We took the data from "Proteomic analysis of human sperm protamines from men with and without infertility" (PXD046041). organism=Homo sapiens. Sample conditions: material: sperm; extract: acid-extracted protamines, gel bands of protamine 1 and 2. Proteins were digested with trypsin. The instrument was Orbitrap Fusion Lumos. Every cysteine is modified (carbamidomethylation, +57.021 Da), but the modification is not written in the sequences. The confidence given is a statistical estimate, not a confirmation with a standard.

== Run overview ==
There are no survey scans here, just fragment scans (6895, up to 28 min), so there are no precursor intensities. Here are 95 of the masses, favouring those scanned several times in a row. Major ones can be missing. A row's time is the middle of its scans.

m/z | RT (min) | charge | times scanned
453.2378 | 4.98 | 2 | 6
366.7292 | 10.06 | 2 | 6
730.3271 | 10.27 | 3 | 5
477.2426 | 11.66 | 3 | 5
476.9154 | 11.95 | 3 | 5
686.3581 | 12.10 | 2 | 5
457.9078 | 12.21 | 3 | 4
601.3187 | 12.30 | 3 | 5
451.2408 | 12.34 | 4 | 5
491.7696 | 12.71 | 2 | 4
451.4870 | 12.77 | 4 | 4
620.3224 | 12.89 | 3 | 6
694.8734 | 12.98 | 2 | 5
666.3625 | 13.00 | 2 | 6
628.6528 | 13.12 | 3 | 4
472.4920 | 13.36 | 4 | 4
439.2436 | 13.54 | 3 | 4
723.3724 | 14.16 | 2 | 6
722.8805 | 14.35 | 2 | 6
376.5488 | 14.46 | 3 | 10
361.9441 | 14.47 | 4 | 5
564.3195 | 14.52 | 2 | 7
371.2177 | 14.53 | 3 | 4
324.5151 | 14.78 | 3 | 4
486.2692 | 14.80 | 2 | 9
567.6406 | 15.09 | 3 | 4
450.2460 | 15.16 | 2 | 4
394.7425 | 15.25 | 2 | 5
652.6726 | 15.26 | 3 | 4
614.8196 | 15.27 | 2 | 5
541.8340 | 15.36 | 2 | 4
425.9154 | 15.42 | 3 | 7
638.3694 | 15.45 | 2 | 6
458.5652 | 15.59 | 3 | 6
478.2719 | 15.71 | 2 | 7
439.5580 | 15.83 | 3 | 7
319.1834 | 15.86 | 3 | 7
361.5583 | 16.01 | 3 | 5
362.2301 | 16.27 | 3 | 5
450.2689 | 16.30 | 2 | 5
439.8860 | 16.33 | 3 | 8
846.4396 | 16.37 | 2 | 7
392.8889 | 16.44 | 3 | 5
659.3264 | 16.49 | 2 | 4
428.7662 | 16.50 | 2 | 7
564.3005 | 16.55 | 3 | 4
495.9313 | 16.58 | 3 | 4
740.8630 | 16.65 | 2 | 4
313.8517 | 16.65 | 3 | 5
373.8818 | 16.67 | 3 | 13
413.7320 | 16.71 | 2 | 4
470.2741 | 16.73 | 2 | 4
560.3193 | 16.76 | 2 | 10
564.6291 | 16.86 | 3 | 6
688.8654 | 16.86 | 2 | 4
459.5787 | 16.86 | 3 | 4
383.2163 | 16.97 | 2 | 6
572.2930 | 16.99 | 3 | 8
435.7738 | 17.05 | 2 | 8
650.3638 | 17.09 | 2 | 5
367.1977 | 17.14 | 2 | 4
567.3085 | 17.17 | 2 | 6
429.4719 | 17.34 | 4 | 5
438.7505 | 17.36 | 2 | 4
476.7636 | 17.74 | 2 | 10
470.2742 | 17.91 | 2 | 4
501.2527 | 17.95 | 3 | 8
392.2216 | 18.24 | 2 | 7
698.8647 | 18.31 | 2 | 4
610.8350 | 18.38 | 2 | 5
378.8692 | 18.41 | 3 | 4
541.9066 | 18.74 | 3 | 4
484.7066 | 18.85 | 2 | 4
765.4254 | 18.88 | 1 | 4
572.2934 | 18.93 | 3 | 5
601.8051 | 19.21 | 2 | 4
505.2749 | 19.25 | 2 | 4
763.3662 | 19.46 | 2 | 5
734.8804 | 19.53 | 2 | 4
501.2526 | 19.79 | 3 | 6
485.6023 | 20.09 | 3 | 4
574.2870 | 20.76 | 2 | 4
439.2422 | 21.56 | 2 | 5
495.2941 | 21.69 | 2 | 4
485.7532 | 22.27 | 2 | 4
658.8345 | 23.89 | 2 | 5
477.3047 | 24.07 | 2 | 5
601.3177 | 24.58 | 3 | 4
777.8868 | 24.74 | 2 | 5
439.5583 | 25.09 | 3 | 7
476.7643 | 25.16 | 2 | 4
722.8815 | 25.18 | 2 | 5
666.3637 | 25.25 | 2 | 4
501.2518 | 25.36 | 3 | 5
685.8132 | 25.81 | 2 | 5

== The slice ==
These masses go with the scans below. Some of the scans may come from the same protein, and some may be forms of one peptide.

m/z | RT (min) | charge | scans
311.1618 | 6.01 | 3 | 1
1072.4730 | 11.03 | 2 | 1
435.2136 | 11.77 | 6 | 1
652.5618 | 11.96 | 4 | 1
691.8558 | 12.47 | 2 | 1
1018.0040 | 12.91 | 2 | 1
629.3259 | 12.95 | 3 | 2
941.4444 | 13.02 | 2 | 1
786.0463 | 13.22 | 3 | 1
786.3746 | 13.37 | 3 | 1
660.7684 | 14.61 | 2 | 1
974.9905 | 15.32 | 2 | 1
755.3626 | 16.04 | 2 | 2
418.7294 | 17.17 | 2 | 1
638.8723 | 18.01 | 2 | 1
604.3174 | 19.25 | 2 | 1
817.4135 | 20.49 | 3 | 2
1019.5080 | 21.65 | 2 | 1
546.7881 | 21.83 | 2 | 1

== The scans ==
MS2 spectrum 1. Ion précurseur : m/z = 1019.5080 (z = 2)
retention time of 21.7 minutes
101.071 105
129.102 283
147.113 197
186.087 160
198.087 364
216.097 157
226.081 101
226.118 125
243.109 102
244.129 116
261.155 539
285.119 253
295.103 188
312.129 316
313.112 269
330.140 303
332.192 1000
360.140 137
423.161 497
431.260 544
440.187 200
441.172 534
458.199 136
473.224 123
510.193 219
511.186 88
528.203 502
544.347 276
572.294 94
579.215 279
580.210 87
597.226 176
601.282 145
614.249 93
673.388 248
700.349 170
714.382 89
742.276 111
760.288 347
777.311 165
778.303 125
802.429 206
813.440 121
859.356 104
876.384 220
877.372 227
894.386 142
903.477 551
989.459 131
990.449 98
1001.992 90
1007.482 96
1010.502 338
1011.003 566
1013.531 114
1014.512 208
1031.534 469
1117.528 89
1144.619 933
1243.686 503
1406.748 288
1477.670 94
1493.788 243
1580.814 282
Candidate peptides:
- QGGSQSSYVLQTEELVANK, probability 0.99
Peak assignments: 101.07 -> a1, 129.10 -> y1-18, 147.11 -> y1, 186.09 -> b2, 198.09 -> int(SQ-18), 216.10 -> int(SQ), 226.08 -> b3-17, 243.11 -> b3, 244.13 -> y2-17, 261.16 -> y2, 312.13 -> b4-18, 313.11 -> b4-17, 330.14 -> b4, 332.19 -> y3, 360.14 -> int(TEE), 431.26 -> y4, 440.19 -> b5-18, 441.17 -> b5-17, 458.20 -> b5, 473.22 -> int(TEEL), 528.20 -> b6-17, 544.35 -> y5, 614.25 -> b7-18, 673.39 -> y6, 777.31 -> b8-18, 778.30 -> b8-17, 802.43 -> y7, 876.38 -> b9-18, 877.37 -> b9-17, 894.39 -> b9, 903.48 -> y8, 989.46 -> b10-18, 990.45 -> b10-17, 1007.48 -> b10, 1010.50 -> precursor-18^2+, 1011.00 -> precursor-18^2+ 13C, 1013.53 -> y9-18, 1014.51 -> y9-17, 1031.53 -> y9, 1117.53 -> b11-18, 1144.62 -> y10, 1243.69 -> y11, 1406.75 -> y12, 1493.79 -> y13, 1580.81 -> y14

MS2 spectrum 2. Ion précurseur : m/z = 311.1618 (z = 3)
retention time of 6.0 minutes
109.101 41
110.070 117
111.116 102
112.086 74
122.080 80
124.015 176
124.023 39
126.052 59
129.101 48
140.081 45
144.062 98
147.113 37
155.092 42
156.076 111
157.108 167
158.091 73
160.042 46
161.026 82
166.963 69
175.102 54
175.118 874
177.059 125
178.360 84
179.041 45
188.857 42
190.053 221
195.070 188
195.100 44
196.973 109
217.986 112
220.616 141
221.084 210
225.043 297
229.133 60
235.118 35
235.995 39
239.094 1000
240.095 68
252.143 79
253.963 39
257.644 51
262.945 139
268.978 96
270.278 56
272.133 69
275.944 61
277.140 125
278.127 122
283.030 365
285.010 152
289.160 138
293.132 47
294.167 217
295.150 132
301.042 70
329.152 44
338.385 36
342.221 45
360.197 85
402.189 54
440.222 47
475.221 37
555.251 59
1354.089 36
Candidate peptides:
- KRGDDANR, probability 0.99
Peak assignments: 112.09 -> R-17 immonium, 157.11 -> y1-18, 158.09 -> y1-17, 175.12 -> y1, 220.62 -> b4-17^2+, 229.13 -> b4^2+, 272.13 -> y2-17, 278.13 -> b5-17^2+, 289.16 -> y2, 329.15 -> int(RGD), 342.22 -> b3, 360.20 -> y3, 402.19 -> y7^2+, 440.22 -> b4-17, 475.22 -> y4, 555.25 -> b5-17

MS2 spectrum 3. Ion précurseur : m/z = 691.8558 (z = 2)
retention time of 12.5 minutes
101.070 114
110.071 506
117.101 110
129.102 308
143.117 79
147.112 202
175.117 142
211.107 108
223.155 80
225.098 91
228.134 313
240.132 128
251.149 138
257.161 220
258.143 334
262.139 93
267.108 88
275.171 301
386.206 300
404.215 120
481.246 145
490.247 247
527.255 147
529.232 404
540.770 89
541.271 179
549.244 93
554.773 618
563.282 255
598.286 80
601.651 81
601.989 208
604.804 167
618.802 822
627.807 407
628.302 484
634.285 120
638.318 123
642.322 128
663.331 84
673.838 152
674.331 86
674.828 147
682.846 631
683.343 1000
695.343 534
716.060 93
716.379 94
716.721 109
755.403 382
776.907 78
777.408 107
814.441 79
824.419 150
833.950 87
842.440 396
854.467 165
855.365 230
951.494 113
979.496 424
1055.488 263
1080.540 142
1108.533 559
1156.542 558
Candidate peptides:
- REQDLLSHEQK, probability 0.99
Peak assignments: 101.07 -> Q immonium, 110.07 -> H immonium, 129.10 -> y1-18, 147.11 -> y1, 225.10 -> int(SH), 257.16 -> y2-18, 258.14 -> y2-17, 267.11 -> int(HE), 275.17 -> y2, 386.21 -> y3-18, 404.22 -> y3, 481.25 -> b8-18^2+, 490.25 -> b8^2+, 529.23 -> b4, 540.77 -> y9-17^2+, 541.27 -> y4, 554.77 -> b9^2+, 604.80 -> y10-18^2+, 618.80 -> b10^2+, 628.30 -> y5, 642.32 -> b5, 682.85 -> precursor-18^2+, 683.34 -> precursor-17^2+, 755.40 -> b6, 814.44 -> a7, 824.42 -> b7-18, 842.44 -> b7, 854.47 -> y7, 951.49 -> y8-18, 979.50 -> b8, 1080.54 -> y9-17, 1108.53 -> b9

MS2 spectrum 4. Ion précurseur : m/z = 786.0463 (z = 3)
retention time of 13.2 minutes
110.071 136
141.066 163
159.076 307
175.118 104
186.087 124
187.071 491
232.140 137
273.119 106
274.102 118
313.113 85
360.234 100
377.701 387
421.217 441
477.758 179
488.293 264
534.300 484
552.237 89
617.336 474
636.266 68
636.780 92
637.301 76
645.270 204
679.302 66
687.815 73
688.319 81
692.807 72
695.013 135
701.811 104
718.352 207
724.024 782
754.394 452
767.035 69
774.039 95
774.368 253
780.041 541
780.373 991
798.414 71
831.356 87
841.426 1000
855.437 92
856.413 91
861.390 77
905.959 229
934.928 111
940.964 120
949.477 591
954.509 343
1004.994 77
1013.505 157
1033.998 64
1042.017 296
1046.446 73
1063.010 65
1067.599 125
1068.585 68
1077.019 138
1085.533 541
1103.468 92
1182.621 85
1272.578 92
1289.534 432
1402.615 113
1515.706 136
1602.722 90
Candidate peptides:
- GESGQSTNREQDLLSHEQKGR, probability 0.99
Peak assignments: 110.07 -> H immonium, 159.08 -> a2, 175.12 -> y1, 186.09 -> int(GQ), 187.07 -> b2, 232.14 -> y2, 273.12 -> int(SGQ), 274.10 -> b3, 313.11 -> b4-18, 360.23 -> y3, 377.70 -> y6^2+, 421.22 -> y7^2+, 477.76 -> y8^2+, 488.29 -> y4, 534.30 -> y9^2+, 617.34 -> y5, 636.27 -> b12-18^2+, 645.27 -> b12^2+, 692.81 -> b13-18^2+, 695.01 -> y18^3+, 701.81 -> b13^2+, 724.02 -> y19^3+, 754.39 -> y6, 767.04 -> y20^3+, 780.04 -> precursor-18^3+, 780.37 -> precursor-17^3+, 798.41 -> y13^2+, 841.43 -> y7, 855.44 -> y14^2+, 861.39 -> b16-18^2+, 905.96 -> y15^2+, 934.93 -> b17^2+, 940.96 -> y16-17^2+, 949.48 -> y16^2+, 954.51 -> y8, 1004.99 -> y17-17^2+, 1013.51 -> y17^2+, 1042.02 -> y18^2+, 1046.45 -> b10, 1067.60 -> y9, 1077.02 -> y19-17^2+, 1085.53 -> y19^2+, 1182.62 -> y10, 1289.53 -> b12, 1402.62 -> b13, 1515.71 -> b14, 1602.72 -> b15

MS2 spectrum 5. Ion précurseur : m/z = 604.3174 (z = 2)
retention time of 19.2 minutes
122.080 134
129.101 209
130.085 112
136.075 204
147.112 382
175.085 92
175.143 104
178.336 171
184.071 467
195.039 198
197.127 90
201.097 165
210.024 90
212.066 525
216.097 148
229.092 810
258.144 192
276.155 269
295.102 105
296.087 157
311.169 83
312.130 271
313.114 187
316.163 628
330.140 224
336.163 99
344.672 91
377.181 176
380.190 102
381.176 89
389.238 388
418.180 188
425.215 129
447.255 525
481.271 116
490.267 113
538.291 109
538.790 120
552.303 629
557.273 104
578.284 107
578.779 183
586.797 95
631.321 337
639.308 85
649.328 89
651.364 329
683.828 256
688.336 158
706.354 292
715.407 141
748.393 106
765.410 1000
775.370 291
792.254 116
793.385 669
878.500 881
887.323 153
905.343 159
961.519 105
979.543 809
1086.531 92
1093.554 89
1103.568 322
Candidate peptides:
- NNTLNVYLEK, probability 0.99
Peak assignments: 129.10 -> y1-18, 130.09 -> y1-17, 136.08 -> Y immonium, 147.11 -> y1, 201.10 -> a2, 212.07 -> b2-17, 216.10 -> int(NT), 229.09 -> b2, 258.14 -> y2-18, 276.16 -> y2, 312.13 -> b3-18, 313.11 -> b3-17, 330.14 -> b3, 377.18 -> int(NVY), 389.24 -> y3, 425.22 -> b4-18, 481.27 -> y8-18^2+, 490.27 -> y8^2+, 538.29 -> y9-18^2+, 538.79 -> y9-17^2+, 552.30 -> y4, 557.27 -> b5, 639.31 -> b6-17, 651.36 -> y5, 748.39 -> y6-17, 765.41 -> y6, 878.50 -> y7, 961.52 -> y8-18, 979.54 -> y8

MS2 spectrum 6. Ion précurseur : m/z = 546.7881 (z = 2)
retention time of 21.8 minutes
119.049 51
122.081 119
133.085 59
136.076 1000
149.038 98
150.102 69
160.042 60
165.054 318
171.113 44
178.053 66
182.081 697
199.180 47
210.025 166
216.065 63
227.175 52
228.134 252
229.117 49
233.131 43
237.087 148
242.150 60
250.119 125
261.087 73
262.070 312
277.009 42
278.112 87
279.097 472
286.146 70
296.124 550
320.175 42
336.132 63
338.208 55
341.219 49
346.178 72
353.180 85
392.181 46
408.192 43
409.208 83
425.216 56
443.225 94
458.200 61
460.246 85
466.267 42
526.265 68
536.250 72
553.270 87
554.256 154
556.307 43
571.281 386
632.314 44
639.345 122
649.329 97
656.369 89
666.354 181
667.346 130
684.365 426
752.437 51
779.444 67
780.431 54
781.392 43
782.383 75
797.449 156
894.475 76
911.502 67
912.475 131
Candidate peptides:
- ERDGLLLYN, probability 0.99
Peak assignments: 136.08 -> Y immonium, 171.11 -> int(GL), 199.18 -> int(LL-28), 227.18 -> int(LL), 278.11 -> y2-18, 279.10 -> y2-17, 296.12 -> y2, 392.18 -> y3-17, 409.21 -> y3, 458.20 -> b4, 553.27 -> b5-18, 554.26 -> b5-17, 571.28 -> b5, 656.37 -> a6, 666.35 -> b6-18, 684.37 -> b6, 779.44 -> b7-18, 797.45 -> b7

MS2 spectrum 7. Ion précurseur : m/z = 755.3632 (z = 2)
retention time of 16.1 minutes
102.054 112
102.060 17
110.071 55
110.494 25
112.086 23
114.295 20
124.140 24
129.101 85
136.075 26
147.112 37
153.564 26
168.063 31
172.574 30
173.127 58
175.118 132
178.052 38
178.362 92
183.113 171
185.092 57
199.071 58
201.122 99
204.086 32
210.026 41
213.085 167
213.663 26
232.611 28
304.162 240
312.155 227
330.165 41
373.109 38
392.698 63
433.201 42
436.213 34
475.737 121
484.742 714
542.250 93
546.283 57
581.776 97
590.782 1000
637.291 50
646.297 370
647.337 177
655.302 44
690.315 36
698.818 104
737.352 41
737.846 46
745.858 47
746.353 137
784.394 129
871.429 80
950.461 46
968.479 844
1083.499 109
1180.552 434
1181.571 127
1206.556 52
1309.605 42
Candidate peptides:
- LSEPDPSHTLEER, probability 0.99
Peak assignments: 102.05 -> E immonium, 110.07 -> H immonium, 112.09 -> R-17 immonium, 173.13 -> a2, 175.12 -> y1, 183.11 -> b2-18, 185.09 -> int(PS), 201.12 -> b2, 213.09 -> int(PD), 304.16 -> y2, 312.16 -> b3-18, 330.17 -> b3, 392.70 -> y6^2+, 433.20 -> y3, 436.21 -> y7^2+, 475.74 -> y8-18^2+, 484.74 -> y8^2+, 542.25 -> b5, 546.28 -> y4, 581.78 -> y10-18^2+, 590.78 -> y10^2+, 646.30 -> y11-18^2+, 647.34 -> y5, 655.30 -> y11^2+, 690.32 -> y12-17^2+, 698.82 -> y12^2+, 746.35 -> precursor-18^2+, 784.39 -> y6, 871.43 -> y7, 950.46 -> y8-18, 968.48 -> y8, 1083.50 -> y9, 1180.55 -> y10, 1206.56 -> b11, 1309.61 -> y11

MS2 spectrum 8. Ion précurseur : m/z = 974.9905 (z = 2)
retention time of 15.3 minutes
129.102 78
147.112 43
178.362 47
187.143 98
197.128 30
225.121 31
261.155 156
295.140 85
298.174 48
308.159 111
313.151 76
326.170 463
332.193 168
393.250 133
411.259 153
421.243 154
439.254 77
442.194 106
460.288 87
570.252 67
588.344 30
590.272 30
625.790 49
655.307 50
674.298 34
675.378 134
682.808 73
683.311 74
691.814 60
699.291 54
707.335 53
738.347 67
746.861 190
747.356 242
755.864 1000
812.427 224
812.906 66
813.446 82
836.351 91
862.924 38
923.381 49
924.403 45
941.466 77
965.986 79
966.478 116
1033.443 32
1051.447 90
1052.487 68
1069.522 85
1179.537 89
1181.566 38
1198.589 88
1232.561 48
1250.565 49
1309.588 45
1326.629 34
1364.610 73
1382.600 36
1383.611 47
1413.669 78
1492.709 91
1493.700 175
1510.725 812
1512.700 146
Candidate peptides:
- (pyro)-QITIPSQEQEHSQKANK, probability 0.99
Peak assignments: 129.10 -> y1-18, 147.11 -> y1, 197.13 -> a2, 225.12 -> b2, 261.16 -> y2, 295.14 -> int(PSQ-18), 298.17 -> a3, 308.16 -> b3-18, 313.15 -> int(PSQ), 326.17 -> b3, 332.19 -> y3, 411.26 -> a4, 421.24 -> b4-18, 439.25 -> b4, 442.19 -> int(PSQE), 460.29 -> y4, 570.25 -> int(PSQEQ), 588.34 -> y5, 655.31 -> y11-17^2+, 675.38 -> y6, 699.29 -> int(PSQEQE), 707.34 -> y12^2+, 746.86 -> y13-18^2+, 747.36 -> y13-17^2+, 755.86 -> y13^2+, 812.43 -> y7, 862.92 -> y15^2+, 941.47 -> y8, 965.99 -> precursor-18^2+, 966.48 -> precursor-17^2+, 1069.52 -> y9, 1181.57 -> y10-17, 1198.59 -> y10, 1309.59 -> y11-17, 1326.63 -> y11, 1413.67 -> y12, 1492.71 -> y13-18, 1493.70 -> y13-17, 1510.73 -> y13

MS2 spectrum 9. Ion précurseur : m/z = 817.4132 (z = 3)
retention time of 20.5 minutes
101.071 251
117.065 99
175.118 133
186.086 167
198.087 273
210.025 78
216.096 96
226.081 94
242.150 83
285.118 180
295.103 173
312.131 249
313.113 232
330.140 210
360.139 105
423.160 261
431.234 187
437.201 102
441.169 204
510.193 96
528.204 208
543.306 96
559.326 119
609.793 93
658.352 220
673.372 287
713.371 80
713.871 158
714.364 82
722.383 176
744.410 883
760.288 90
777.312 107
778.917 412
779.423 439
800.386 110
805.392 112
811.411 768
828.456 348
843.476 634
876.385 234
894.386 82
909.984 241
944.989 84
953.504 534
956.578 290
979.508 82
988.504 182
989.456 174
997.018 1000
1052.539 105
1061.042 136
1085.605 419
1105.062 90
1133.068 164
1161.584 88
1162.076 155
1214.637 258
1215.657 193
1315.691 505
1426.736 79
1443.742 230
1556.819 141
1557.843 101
Against scan 1, this peptide measures about 412.22 Da heavier. Recurring here: scan 1's b2, b4 and b9. Moved by the same mass: that scan's y1 to 559.33 (y4 here), y2 to 673.37 (y5 here), y3 to 744.41 (y6 here), y4 to 843.48 (y7 here), y5 to 956.58 (y8 here).
Candidate peptides:
- QGGSQSSYVLQTEELVANKQQR, probability 0.99
Peak assignments: 101.07 -> a1, 175.12 -> y1, 186.09 -> b2, 198.09 -> int(SQ-18), 216.10 -> int(SQ), 226.08 -> b3-17, 242.15 -> int(LQ), 312.13 -> b4-18, 313.11 -> b4-17, 330.14 -> b4, 360.14 -> int(TEE), 431.23 -> y3, 437.20 -> int(SSYV), 441.17 -> b5-17, 528.20 -> b6-17, 543.31 -> y9^2+, 559.33 -> y4, 658.35 -> y11^2+, 673.37 -> y5, 713.37 -> y12-18^2+, 713.87 -> y12-17^2+, 722.38 -> y12^2+, 744.41 -> y6, 777.31 -> b8-18, 778.92 -> y13^2+, 779.42 -> y13^2+ 13C, 811.41 -> precursor-18^3+, 828.46 -> y14^2+, 843.48 -> y7, 876.39 -> b9-18, 894.39 -> b9, 909.98 -> y15^2+, 944.99 -> y16-17^2+, 953.50 -> y16^2+, 956.58 -> y8, 988.50 -> y17-17^2+, 989.46 -> b10-18, 997.02 -> y17^2+, 1052.54 -> y18-17^2+, 1061.04 -> y18^2+, 1085.61 -> y9, 1133.07 -> y20^2+, 1161.58 -> y21^2+, 1162.08 -> y21^2+ 13C, 1214.64 -> y10, 1315.69 -> y11, 1426.74 -> y12-17, 1443.74 -> y12, 1556.82 -> y13

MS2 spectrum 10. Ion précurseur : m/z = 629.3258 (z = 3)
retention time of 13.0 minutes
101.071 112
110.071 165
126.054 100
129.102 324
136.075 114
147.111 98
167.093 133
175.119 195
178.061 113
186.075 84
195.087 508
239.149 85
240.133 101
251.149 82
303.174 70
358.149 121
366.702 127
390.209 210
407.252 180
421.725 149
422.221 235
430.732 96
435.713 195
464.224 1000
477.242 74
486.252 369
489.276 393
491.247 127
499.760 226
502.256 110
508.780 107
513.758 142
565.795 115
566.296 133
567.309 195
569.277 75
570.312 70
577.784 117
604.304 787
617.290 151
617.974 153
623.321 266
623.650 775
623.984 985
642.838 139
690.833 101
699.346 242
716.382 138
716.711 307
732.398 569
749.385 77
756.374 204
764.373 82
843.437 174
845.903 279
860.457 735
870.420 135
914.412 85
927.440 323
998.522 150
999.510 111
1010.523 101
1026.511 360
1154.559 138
Candidate peptides:
- RLHYGENGVQKDVSQR, probability 0.99
Peak assignments: 101.07 -> Q immonium, 110.07 -> H immonium, 136.08 -> Y immonium, 175.12 -> y1, 251.15 -> int(LH), 303.17 -> y2, 358.15 -> int(HYG), 366.70 -> y6^2+, 390.21 -> y3, 407.25 -> b3, 421.73 -> y7-18^2+, 422.22 -> y7-17^2+, 430.73 -> y7^2+, 435.71 -> b7^2+, 464.22 -> b8^2+, 489.28 -> y4, 508.78 -> y9^2+, 513.76 -> b9^2+, 565.80 -> y10^2+, 566.30 -> y10^2+ 13C, 569.28 -> b10-17^2+, 570.31 -> b4, 577.78 -> b10^2+, 604.30 -> y5, 623.32 -> precursor-18^3+, 623.65 -> precursor-17^3+, 623.98 -> precursor-17^3+ 13C, 690.83 -> b12-17^2+, 699.35 -> b12^2+, 732.40 -> y6, 756.37 -> b6, 843.44 -> y7-17, 860.46 -> y7, 870.42 -> b7, 927.44 -> b8, 999.51 -> y9-17, 1026.51 -> b9, 1154.56 -> b10

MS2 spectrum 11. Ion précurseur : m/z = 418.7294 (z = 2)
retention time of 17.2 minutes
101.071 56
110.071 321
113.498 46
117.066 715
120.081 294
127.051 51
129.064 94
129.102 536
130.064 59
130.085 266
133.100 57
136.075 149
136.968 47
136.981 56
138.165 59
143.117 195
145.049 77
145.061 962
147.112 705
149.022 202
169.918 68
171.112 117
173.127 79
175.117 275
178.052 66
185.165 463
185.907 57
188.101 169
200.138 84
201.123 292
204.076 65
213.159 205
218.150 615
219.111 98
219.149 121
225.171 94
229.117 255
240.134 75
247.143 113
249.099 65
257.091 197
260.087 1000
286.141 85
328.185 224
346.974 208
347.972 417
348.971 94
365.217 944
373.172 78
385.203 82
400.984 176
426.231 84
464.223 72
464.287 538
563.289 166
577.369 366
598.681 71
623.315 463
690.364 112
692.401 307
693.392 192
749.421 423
Candidate peptides:
- SGDLVFAK, probability 0.99
Peak assignments: 117.07 -> a2, 120.08 -> F immonium, 127.05 -> b2-18, 129.10 -> y1-18, 130.09 -> y1-17, 145.06 -> b2, 147.11 -> y1, 185.17 -> int(LV-28), 200.14 -> y2-18, 201.12 -> y2-17, 213.16 -> int(LV), 218.15 -> y2, 219.11 -> int(FA), 219.15 -> int(VF-28), 229.12 -> int(DL), 247.14 -> int(VF), 260.09 -> b3, 286.14 -> int(GDL), 328.19 -> int(DLV), 365.22 -> y3, 373.17 -> b4, 464.29 -> y4, 577.37 -> y5, 692.40 -> y6, 749.42 -> y7

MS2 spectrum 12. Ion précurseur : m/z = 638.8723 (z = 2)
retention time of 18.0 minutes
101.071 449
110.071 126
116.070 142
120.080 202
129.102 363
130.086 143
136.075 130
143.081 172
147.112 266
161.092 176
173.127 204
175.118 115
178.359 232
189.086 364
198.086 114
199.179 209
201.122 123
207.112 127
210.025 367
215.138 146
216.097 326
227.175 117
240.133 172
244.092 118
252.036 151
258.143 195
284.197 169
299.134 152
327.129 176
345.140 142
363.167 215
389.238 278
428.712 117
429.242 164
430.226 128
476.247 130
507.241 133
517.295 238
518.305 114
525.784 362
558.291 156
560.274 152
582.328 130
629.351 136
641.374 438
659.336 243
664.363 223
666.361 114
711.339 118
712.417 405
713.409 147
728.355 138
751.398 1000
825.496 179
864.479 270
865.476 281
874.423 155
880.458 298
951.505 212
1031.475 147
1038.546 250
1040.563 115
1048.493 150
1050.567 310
Candidate peptides:
- LLGIGGHLSPQGK, probability 0.99
Peak assignments: 101.07 -> Q immonium, 110.07 -> H immonium, 129.10 -> y1-18, 130.09 -> y1-17, 147.11 -> y1, 199.18 -> a2, 227.18 -> b2, 284.20 -> b3, 429.24 -> y4, 525.78 -> y11^2+, 582.33 -> y12^2+, 629.35 -> y6, 880.46 -> y9, 1050.57 -> y11
Looks chimeric with: STQKDVSQSSISFQIEK (3+), giving 189.09 -> b2, 389.24 -> y3, 517.30 -> y4, 659.34 -> b6, 664.36 -> y5, 751.40 -> y6, 864.48 -> y7, 874.42 -> b8, 951.51 -> y8, 1038.55 -> y9

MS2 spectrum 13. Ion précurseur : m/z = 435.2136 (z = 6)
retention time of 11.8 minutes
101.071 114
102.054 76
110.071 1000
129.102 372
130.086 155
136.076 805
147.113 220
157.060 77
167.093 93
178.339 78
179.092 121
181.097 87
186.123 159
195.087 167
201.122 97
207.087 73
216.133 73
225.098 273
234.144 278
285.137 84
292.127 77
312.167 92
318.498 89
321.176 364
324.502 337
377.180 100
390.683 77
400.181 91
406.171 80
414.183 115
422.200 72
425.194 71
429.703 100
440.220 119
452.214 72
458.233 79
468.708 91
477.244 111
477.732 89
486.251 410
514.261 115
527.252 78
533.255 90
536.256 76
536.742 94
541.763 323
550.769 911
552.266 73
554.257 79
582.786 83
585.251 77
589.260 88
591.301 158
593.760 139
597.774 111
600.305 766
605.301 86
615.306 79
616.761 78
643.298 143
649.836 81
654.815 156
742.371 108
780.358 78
Candidate peptides:
- NSHQNKGHYQNVVEVREEHSSK, probability 0.99
Peak assignments: 101.07 -> Q immonium, 102.05 -> E immonium, 110.07 -> H immonium, 129.10 -> y1-18, 130.09 -> y1-17, 136.08 -> Y immonium, 147.11 -> y1, 167.09 -> int(GH-28), 186.12 -> int(KG), 195.09 -> int(GH), 216.13 -> y2-18, 225.10 -> b4-18^2+, 234.14 -> y2, 285.14 -> y5-18^2+, 292.13 -> int(YQ), 321.18 -> y3, 324.50 -> y8^3+, 406.17 -> int(YQN), 440.22 -> y4-18, 452.21 -> b8^2+, 458.23 -> y4, 477.24 -> y8-18^2+, 477.73 -> y8-17^2+, 486.25 -> y8^2+, 514.26 -> y13^3+, 541.76 -> y9-18^2+, 550.77 -> y9^2+, 589.26 -> b10-17^2+, 591.30 -> y10-18^2+, 597.77 -> b10^2+, 600.31 -> y10^2+, 649.84 -> y11^2+

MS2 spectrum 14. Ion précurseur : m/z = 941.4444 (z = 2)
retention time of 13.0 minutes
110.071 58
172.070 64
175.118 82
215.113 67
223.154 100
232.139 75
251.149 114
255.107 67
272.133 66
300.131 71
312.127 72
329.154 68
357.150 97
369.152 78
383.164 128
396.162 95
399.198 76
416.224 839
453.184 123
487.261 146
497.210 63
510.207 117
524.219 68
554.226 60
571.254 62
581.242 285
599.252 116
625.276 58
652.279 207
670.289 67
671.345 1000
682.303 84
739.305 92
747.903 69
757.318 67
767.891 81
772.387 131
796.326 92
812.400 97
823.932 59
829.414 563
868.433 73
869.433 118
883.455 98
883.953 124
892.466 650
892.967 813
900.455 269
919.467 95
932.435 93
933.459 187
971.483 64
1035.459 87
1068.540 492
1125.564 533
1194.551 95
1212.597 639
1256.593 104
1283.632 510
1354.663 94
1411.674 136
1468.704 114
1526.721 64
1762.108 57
Candidate peptides:
- GGGAGGGGGAASGPAAGTPSAPGSR, probability 0.99
Peak assignments: 172.07 -> b3, 175.12 -> y1, 272.13 -> a5, 300.13 -> b5, 329.15 -> a6, 357.15 -> b6, 396.16 -> b7-18, 399.20 -> y4-17, 416.22 -> y4, 453.18 -> b8-18, 487.26 -> y5, 510.21 -> b9-18, 571.25 -> a10, 581.24 -> b10-18, 599.25 -> b10, 652.28 -> b11-18, 670.29 -> b11, 671.35 -> y7, 739.31 -> b12-18, 757.32 -> b12, 772.39 -> y8, 796.33 -> b13-18, 812.40 -> y9-17, 829.41 -> y9, 900.46 -> y10, 932.44 -> precursor-18^2+, 971.48 -> y11, 1035.46 -> b16-18, 1068.54 -> y12, 1125.56 -> y13, 1212.60 -> y14, 1283.63 -> y15, 1354.66 -> y16, 1411.67 -> y17, 1468.70 -> y18

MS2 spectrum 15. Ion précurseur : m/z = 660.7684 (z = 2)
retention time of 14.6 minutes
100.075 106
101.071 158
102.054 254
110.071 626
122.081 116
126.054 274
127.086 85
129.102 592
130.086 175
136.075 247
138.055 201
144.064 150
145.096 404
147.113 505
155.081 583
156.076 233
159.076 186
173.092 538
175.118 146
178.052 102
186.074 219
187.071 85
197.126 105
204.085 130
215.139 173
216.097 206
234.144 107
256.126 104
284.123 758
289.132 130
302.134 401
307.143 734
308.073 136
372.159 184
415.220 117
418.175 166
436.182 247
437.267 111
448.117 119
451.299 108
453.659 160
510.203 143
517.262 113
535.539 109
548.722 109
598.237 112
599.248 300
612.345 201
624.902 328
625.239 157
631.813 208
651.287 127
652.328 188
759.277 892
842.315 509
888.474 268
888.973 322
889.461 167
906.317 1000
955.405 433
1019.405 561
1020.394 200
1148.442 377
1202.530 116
Candidate peptides:
- ATEIM(ox)CYECK, probability 0.99
Peak assignments: 102.05 -> E immonium, 129.10 -> y1-18, 130.09 -> y1-17, 136.08 -> Y immonium, 145.10 -> a2, 147.11 -> y1, 155.08 -> b2-18, 173.09 -> b2, 284.12 -> b3-18, 289.13 -> y2-18, 302.13 -> b3, 307.14 -> y2, 308.07 -> int(M(ox)C), 415.22 -> b4, 418.18 -> y3-18, 436.18 -> y3, 453.66 -> y6^2+, 510.20 -> y7^2+, 599.25 -> y4, 625.24 -> y9^2+, 759.28 -> y5, 842.32 -> y6-64, 906.32 -> y6, 955.41 -> y7-64, 1019.41 -> y7, 1148.44 -> y8

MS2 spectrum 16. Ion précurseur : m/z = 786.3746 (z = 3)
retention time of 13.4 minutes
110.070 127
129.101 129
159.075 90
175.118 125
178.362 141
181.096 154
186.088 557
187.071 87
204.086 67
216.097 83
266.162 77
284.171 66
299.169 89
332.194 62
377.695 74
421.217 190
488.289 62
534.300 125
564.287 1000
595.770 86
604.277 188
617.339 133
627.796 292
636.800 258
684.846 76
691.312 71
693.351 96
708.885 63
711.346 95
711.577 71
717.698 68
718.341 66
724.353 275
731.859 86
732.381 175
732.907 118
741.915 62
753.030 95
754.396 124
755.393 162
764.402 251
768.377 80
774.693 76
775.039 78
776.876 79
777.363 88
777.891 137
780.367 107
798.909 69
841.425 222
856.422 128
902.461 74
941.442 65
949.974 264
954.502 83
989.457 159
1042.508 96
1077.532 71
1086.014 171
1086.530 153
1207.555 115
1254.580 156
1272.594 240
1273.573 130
Relative to scan 4, this peptide measures about 0.98 Da heavier. Recurring here: scan 4's y4, y5, y6, y6^2+, y7, y7^2+, y8 and y9^2+. Shifted by that mass, divided by the ion's charge: scan 4's y13^2+ to 798.91, y16^2+ to 949.97, y18^2+ to 1042.51, y19^2+ to 1086.01, y19^3+ to 724.35.
Candidate peptides:
- GESGQSTNREQ(deam)DLLSHEQKGR, probability 0.80
- GESGQSTN(deam)REQDLLSHEQKGR, probability 0.15
Peak assignments, assuming the first: 110.07 -> H immonium, 159.08 -> a2, 175.12 -> y1, 187.07 -> b2, 377.70 -> y6^2+, 421.22 -> y7^2+, 488.29 -> y4, 534.30 -> y9^2+, 617.34 -> y5, 724.35 -> y19^3+, 754.40 -> y6, 780.37 -> precursor-18^3+, 798.91 -> y13^2+, 841.43 -> y7, 941.44 -> y16-17^2+, 949.97 -> y16^2+, 954.50 -> y8, 1042.51 -> y18^2+, 1077.53 -> y19-17^2+, 1086.01 -> y19^2+

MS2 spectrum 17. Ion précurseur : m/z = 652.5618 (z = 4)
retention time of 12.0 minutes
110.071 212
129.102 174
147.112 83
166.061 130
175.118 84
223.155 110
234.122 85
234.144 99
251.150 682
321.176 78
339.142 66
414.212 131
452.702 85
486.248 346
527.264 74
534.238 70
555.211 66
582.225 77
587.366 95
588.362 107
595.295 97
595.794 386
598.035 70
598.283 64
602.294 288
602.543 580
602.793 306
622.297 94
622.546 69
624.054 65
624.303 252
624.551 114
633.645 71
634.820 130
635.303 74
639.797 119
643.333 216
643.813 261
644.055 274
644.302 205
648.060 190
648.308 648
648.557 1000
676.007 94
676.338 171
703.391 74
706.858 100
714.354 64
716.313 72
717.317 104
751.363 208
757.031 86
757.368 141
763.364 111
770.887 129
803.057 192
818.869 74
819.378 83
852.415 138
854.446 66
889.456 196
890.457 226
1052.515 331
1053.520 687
Relative to scan 13, this peptide measures about 0.98 Da heavier. The peaks in common include scan 13's y1, y2, y3 and y8^2+. Moved by the same mass, divided by the ion's charge: scan 13's b8^2+ to 452.70.
Candidate peptides:
- NSHQN(deam)KGHYQNVVEVREEHSSK, probability 0.65
- NSHQ(deam)NKGHYQNVVEVREEHSSK, probability 0.20
- N(deam)SHQNKGHYQNVVEVREEHSSK, probability 0.05
Peak assignments, assuming the first: 110.07 -> H immonium, 129.10 -> y1-18, 147.11 -> y1, 234.14 -> y2, 321.18 -> y3, 339.14 -> b3, 452.70 -> b8^2+, 486.25 -> y8^2+, 534.24 -> b9^2+, 582.23 -> b5, 602.29 -> y20^4+, 602.54 -> y20^4+ 13C, 602.79 -> y20^4+ 13C2, 624.05 -> y21^4+, 648.06 -> precursor-18^4+, 648.31 -> precursor-17^4+, 648.56 -> precursor-17^4+ 13C, 676.01 -> y17^3+, 676.34 -> y17^3+ 13C, 706.86 -> y12^2+, 714.35 -> y18^3+, 716.31 -> y6, 757.03 -> y19^3+, 757.37 -> y19^3+ 13C, 770.89 -> y13^2+, 818.87 -> b14^2+, 819.38 -> b14^2+ 13C, 852.42 -> y14^2+

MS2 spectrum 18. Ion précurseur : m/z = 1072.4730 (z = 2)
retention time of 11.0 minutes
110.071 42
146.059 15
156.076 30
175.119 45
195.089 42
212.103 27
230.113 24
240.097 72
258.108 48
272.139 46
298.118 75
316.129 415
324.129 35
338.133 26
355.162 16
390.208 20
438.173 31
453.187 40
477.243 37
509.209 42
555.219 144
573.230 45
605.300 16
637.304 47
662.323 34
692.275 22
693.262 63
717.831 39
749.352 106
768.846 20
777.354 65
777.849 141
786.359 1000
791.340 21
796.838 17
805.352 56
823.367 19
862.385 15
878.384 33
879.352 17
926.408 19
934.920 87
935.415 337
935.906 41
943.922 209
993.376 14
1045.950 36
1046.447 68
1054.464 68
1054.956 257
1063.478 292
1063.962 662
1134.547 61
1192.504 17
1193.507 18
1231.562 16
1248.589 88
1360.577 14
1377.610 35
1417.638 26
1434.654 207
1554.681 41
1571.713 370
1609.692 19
Candidate peptides:
- QEPW(diox)HGENAKGESGQSTNR, probability 0.90
Peak assignments: 110.07 -> H immonium, 175.12 -> y1, 195.09 -> int(HG), 230.11 -> a2, 240.10 -> b2-18, 258.11 -> b2, 316.13 -> int(PW(diox)), 324.13 -> int(HGE), 338.13 -> b3-17, 355.16 -> b3, 390.21 -> y3, 438.17 -> int(HGEN), 453.19 -> int(PW(diox)H), 477.24 -> y4, 555.22 -> b4-18, 573.23 -> b4, 605.30 -> y5, 662.32 -> y6, 692.28 -> b5-18, 693.26 -> b5-17, 717.83 -> y14^2+, 749.35 -> y7, 777.35 -> y15-18^2+, 777.85 -> y15-17^2+, 786.36 -> y15^2+, 934.92 -> y17-18^2+, 935.42 -> y9, 943.92 -> y17^2+, 993.38 -> b8-17, 1063.96 -> precursor-17^2+, 1134.55 -> y11, 1192.50 -> b10-17, 1193.51 -> b10-17 13C, 1231.56 -> y12-17, 1248.59 -> y12, 1417.64 -> y14-17, 1434.65 -> y14, 1554.68 -> y15-17, 1571.71 -> y15

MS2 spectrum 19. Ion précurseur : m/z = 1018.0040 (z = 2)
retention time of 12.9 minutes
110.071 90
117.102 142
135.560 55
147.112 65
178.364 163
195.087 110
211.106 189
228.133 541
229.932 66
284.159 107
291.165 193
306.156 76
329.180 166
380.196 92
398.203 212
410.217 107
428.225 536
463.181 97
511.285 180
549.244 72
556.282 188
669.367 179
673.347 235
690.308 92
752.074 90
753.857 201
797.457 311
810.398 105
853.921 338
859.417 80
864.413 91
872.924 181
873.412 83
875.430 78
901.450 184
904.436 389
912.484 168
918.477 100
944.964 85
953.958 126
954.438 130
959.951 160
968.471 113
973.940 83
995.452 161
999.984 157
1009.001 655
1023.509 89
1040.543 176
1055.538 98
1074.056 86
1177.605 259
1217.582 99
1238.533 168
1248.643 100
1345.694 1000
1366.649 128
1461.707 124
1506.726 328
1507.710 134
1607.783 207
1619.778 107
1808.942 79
Candidate peptides: unassigned

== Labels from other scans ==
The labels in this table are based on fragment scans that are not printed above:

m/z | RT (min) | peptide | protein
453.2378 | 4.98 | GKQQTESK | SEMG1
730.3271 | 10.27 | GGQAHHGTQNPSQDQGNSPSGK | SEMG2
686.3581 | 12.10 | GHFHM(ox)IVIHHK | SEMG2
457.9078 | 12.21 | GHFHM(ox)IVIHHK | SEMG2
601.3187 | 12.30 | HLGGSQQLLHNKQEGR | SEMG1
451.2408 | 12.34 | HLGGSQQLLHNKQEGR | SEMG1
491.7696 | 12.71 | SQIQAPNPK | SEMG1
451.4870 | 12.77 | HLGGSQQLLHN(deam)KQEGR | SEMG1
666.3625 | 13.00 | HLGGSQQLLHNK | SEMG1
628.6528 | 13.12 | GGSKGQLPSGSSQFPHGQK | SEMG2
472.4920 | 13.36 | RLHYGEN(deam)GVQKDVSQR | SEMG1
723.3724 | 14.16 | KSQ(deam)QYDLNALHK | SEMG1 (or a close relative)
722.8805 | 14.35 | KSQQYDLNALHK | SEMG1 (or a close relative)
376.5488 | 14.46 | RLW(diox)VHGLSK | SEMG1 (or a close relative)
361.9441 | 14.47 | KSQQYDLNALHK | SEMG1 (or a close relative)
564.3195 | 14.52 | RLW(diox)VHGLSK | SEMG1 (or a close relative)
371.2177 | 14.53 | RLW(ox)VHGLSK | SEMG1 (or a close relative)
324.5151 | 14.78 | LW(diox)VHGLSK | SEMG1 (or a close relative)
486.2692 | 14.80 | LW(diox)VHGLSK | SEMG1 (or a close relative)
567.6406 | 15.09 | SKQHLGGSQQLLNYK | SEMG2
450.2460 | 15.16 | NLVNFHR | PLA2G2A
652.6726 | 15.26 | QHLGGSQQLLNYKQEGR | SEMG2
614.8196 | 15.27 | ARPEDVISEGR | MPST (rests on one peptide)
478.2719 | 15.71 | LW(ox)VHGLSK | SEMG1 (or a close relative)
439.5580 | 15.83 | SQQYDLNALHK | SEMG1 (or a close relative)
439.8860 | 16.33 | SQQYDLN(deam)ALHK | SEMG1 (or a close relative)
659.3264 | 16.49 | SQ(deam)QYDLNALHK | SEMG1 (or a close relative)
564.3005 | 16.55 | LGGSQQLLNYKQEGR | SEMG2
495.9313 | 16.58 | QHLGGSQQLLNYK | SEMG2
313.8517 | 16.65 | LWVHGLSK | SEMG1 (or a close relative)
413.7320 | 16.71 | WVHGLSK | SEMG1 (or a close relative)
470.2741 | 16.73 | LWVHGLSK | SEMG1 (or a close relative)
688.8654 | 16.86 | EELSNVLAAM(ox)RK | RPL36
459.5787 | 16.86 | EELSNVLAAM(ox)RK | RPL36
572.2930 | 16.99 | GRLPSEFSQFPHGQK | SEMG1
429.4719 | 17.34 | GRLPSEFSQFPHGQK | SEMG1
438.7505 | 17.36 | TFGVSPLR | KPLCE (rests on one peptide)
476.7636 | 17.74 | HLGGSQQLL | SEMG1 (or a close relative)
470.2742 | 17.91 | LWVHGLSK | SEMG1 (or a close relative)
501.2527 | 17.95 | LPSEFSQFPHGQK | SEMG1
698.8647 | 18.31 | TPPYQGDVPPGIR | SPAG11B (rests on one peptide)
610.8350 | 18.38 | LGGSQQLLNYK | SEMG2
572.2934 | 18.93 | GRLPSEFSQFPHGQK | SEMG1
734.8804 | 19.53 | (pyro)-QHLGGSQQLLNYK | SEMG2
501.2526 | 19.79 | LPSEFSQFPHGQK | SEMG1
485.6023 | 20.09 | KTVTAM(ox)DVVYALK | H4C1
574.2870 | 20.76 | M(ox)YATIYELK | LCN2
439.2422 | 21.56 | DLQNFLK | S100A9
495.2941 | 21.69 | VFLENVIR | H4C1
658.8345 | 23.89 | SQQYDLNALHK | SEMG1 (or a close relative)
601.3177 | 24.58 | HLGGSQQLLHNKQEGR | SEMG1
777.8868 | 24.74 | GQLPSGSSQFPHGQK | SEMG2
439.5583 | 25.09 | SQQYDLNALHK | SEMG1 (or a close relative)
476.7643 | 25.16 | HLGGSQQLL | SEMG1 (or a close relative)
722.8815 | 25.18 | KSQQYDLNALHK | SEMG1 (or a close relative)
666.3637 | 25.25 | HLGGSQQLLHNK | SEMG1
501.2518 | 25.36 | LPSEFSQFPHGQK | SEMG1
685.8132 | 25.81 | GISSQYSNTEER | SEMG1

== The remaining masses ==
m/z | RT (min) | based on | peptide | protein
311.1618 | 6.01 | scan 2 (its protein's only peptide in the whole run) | KRGDDANR | TNP1 (rests on one peptide)
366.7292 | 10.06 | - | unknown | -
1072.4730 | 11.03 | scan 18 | QEPW(diox)HGENAKGESGQSTNR | SEMG1
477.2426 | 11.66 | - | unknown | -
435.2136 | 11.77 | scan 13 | NSHQNKGHYQNVVEVREEHSSK | SEMG1
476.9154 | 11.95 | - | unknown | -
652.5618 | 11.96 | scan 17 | NSHQN(deam)KGHYQNVVEVREEHSSK (site uncertain) | SEMG1
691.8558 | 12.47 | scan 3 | REQDLLSHEQK | SEMG1
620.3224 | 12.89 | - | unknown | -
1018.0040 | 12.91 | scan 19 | unknown | -
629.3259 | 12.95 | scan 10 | RLHYGENGVQKDVSQR | SEMG1
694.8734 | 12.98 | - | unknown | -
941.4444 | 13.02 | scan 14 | GGGAGGGGGAASGPAAGTPSAPGSR | YBX2
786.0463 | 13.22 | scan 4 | GESGQSTNREQDLLSHEQKGR | SEMG1
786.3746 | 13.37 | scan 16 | GESGQSTNREQ(deam)DLLSHEQKGR (site uncertain) | SEMG1
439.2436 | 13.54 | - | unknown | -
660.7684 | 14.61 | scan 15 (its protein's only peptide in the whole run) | ATEIM(ox)CYECK | PATE2 (rests on one peptide)
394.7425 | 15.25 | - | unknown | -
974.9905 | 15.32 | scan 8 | (pyro)-QITIPSQEQEHSQKANK | SEMG1
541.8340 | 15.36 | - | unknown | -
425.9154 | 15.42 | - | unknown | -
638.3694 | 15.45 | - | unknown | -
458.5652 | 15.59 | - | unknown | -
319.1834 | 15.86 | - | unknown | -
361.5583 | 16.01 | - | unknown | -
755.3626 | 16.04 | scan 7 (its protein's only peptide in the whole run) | LSEPDPSHTLEER | SMOC2 (rests on one peptide)
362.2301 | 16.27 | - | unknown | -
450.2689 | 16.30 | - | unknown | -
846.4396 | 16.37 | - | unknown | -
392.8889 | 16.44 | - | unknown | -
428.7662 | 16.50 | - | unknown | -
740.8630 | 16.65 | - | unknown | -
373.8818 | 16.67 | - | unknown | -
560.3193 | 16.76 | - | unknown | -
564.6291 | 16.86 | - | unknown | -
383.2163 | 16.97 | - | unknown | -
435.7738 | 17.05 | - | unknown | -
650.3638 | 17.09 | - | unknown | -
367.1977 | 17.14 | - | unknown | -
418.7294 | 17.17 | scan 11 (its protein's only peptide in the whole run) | SGDLVFAK | HDGFL1 (rests on one peptide)
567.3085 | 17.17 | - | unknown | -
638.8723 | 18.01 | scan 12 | LLGIGGHLSPQGK | CELSR2
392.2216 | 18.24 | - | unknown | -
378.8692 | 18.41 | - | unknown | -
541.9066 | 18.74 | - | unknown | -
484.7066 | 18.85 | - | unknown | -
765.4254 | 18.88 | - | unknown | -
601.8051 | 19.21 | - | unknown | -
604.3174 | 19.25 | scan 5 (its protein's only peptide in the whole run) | NNTLNVYLEK | PIERCE1 (rests on one peptide)
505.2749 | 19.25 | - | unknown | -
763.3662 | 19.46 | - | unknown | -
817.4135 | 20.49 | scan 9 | QGGSQSSYVLQTEELVANKQQR | SEMG1
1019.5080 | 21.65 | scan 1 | QGGSQSSYVLQTEELVANK | SEMG1
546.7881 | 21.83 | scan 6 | ERDGLLLYN | CELSR2
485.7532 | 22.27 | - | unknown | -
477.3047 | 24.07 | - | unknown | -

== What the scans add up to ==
- Scans 1, 3, 4, 8, 9, 10, 13, 16, 17 and 18: 8 peptides of Semenogelin-1 (SEMG1, P04279). These scans cover residues 187-208, 212-233, 329-345, 357-372 and 395-425 of its 462 residues.
- Scans 6 and 12: 2 peptides of Cadherin EGF LAG seven-pass G-type receptor 2 (CELSR2, Q9HCU4). These scans cover residues 116-128 and 1399-1407 of its 2923 residues.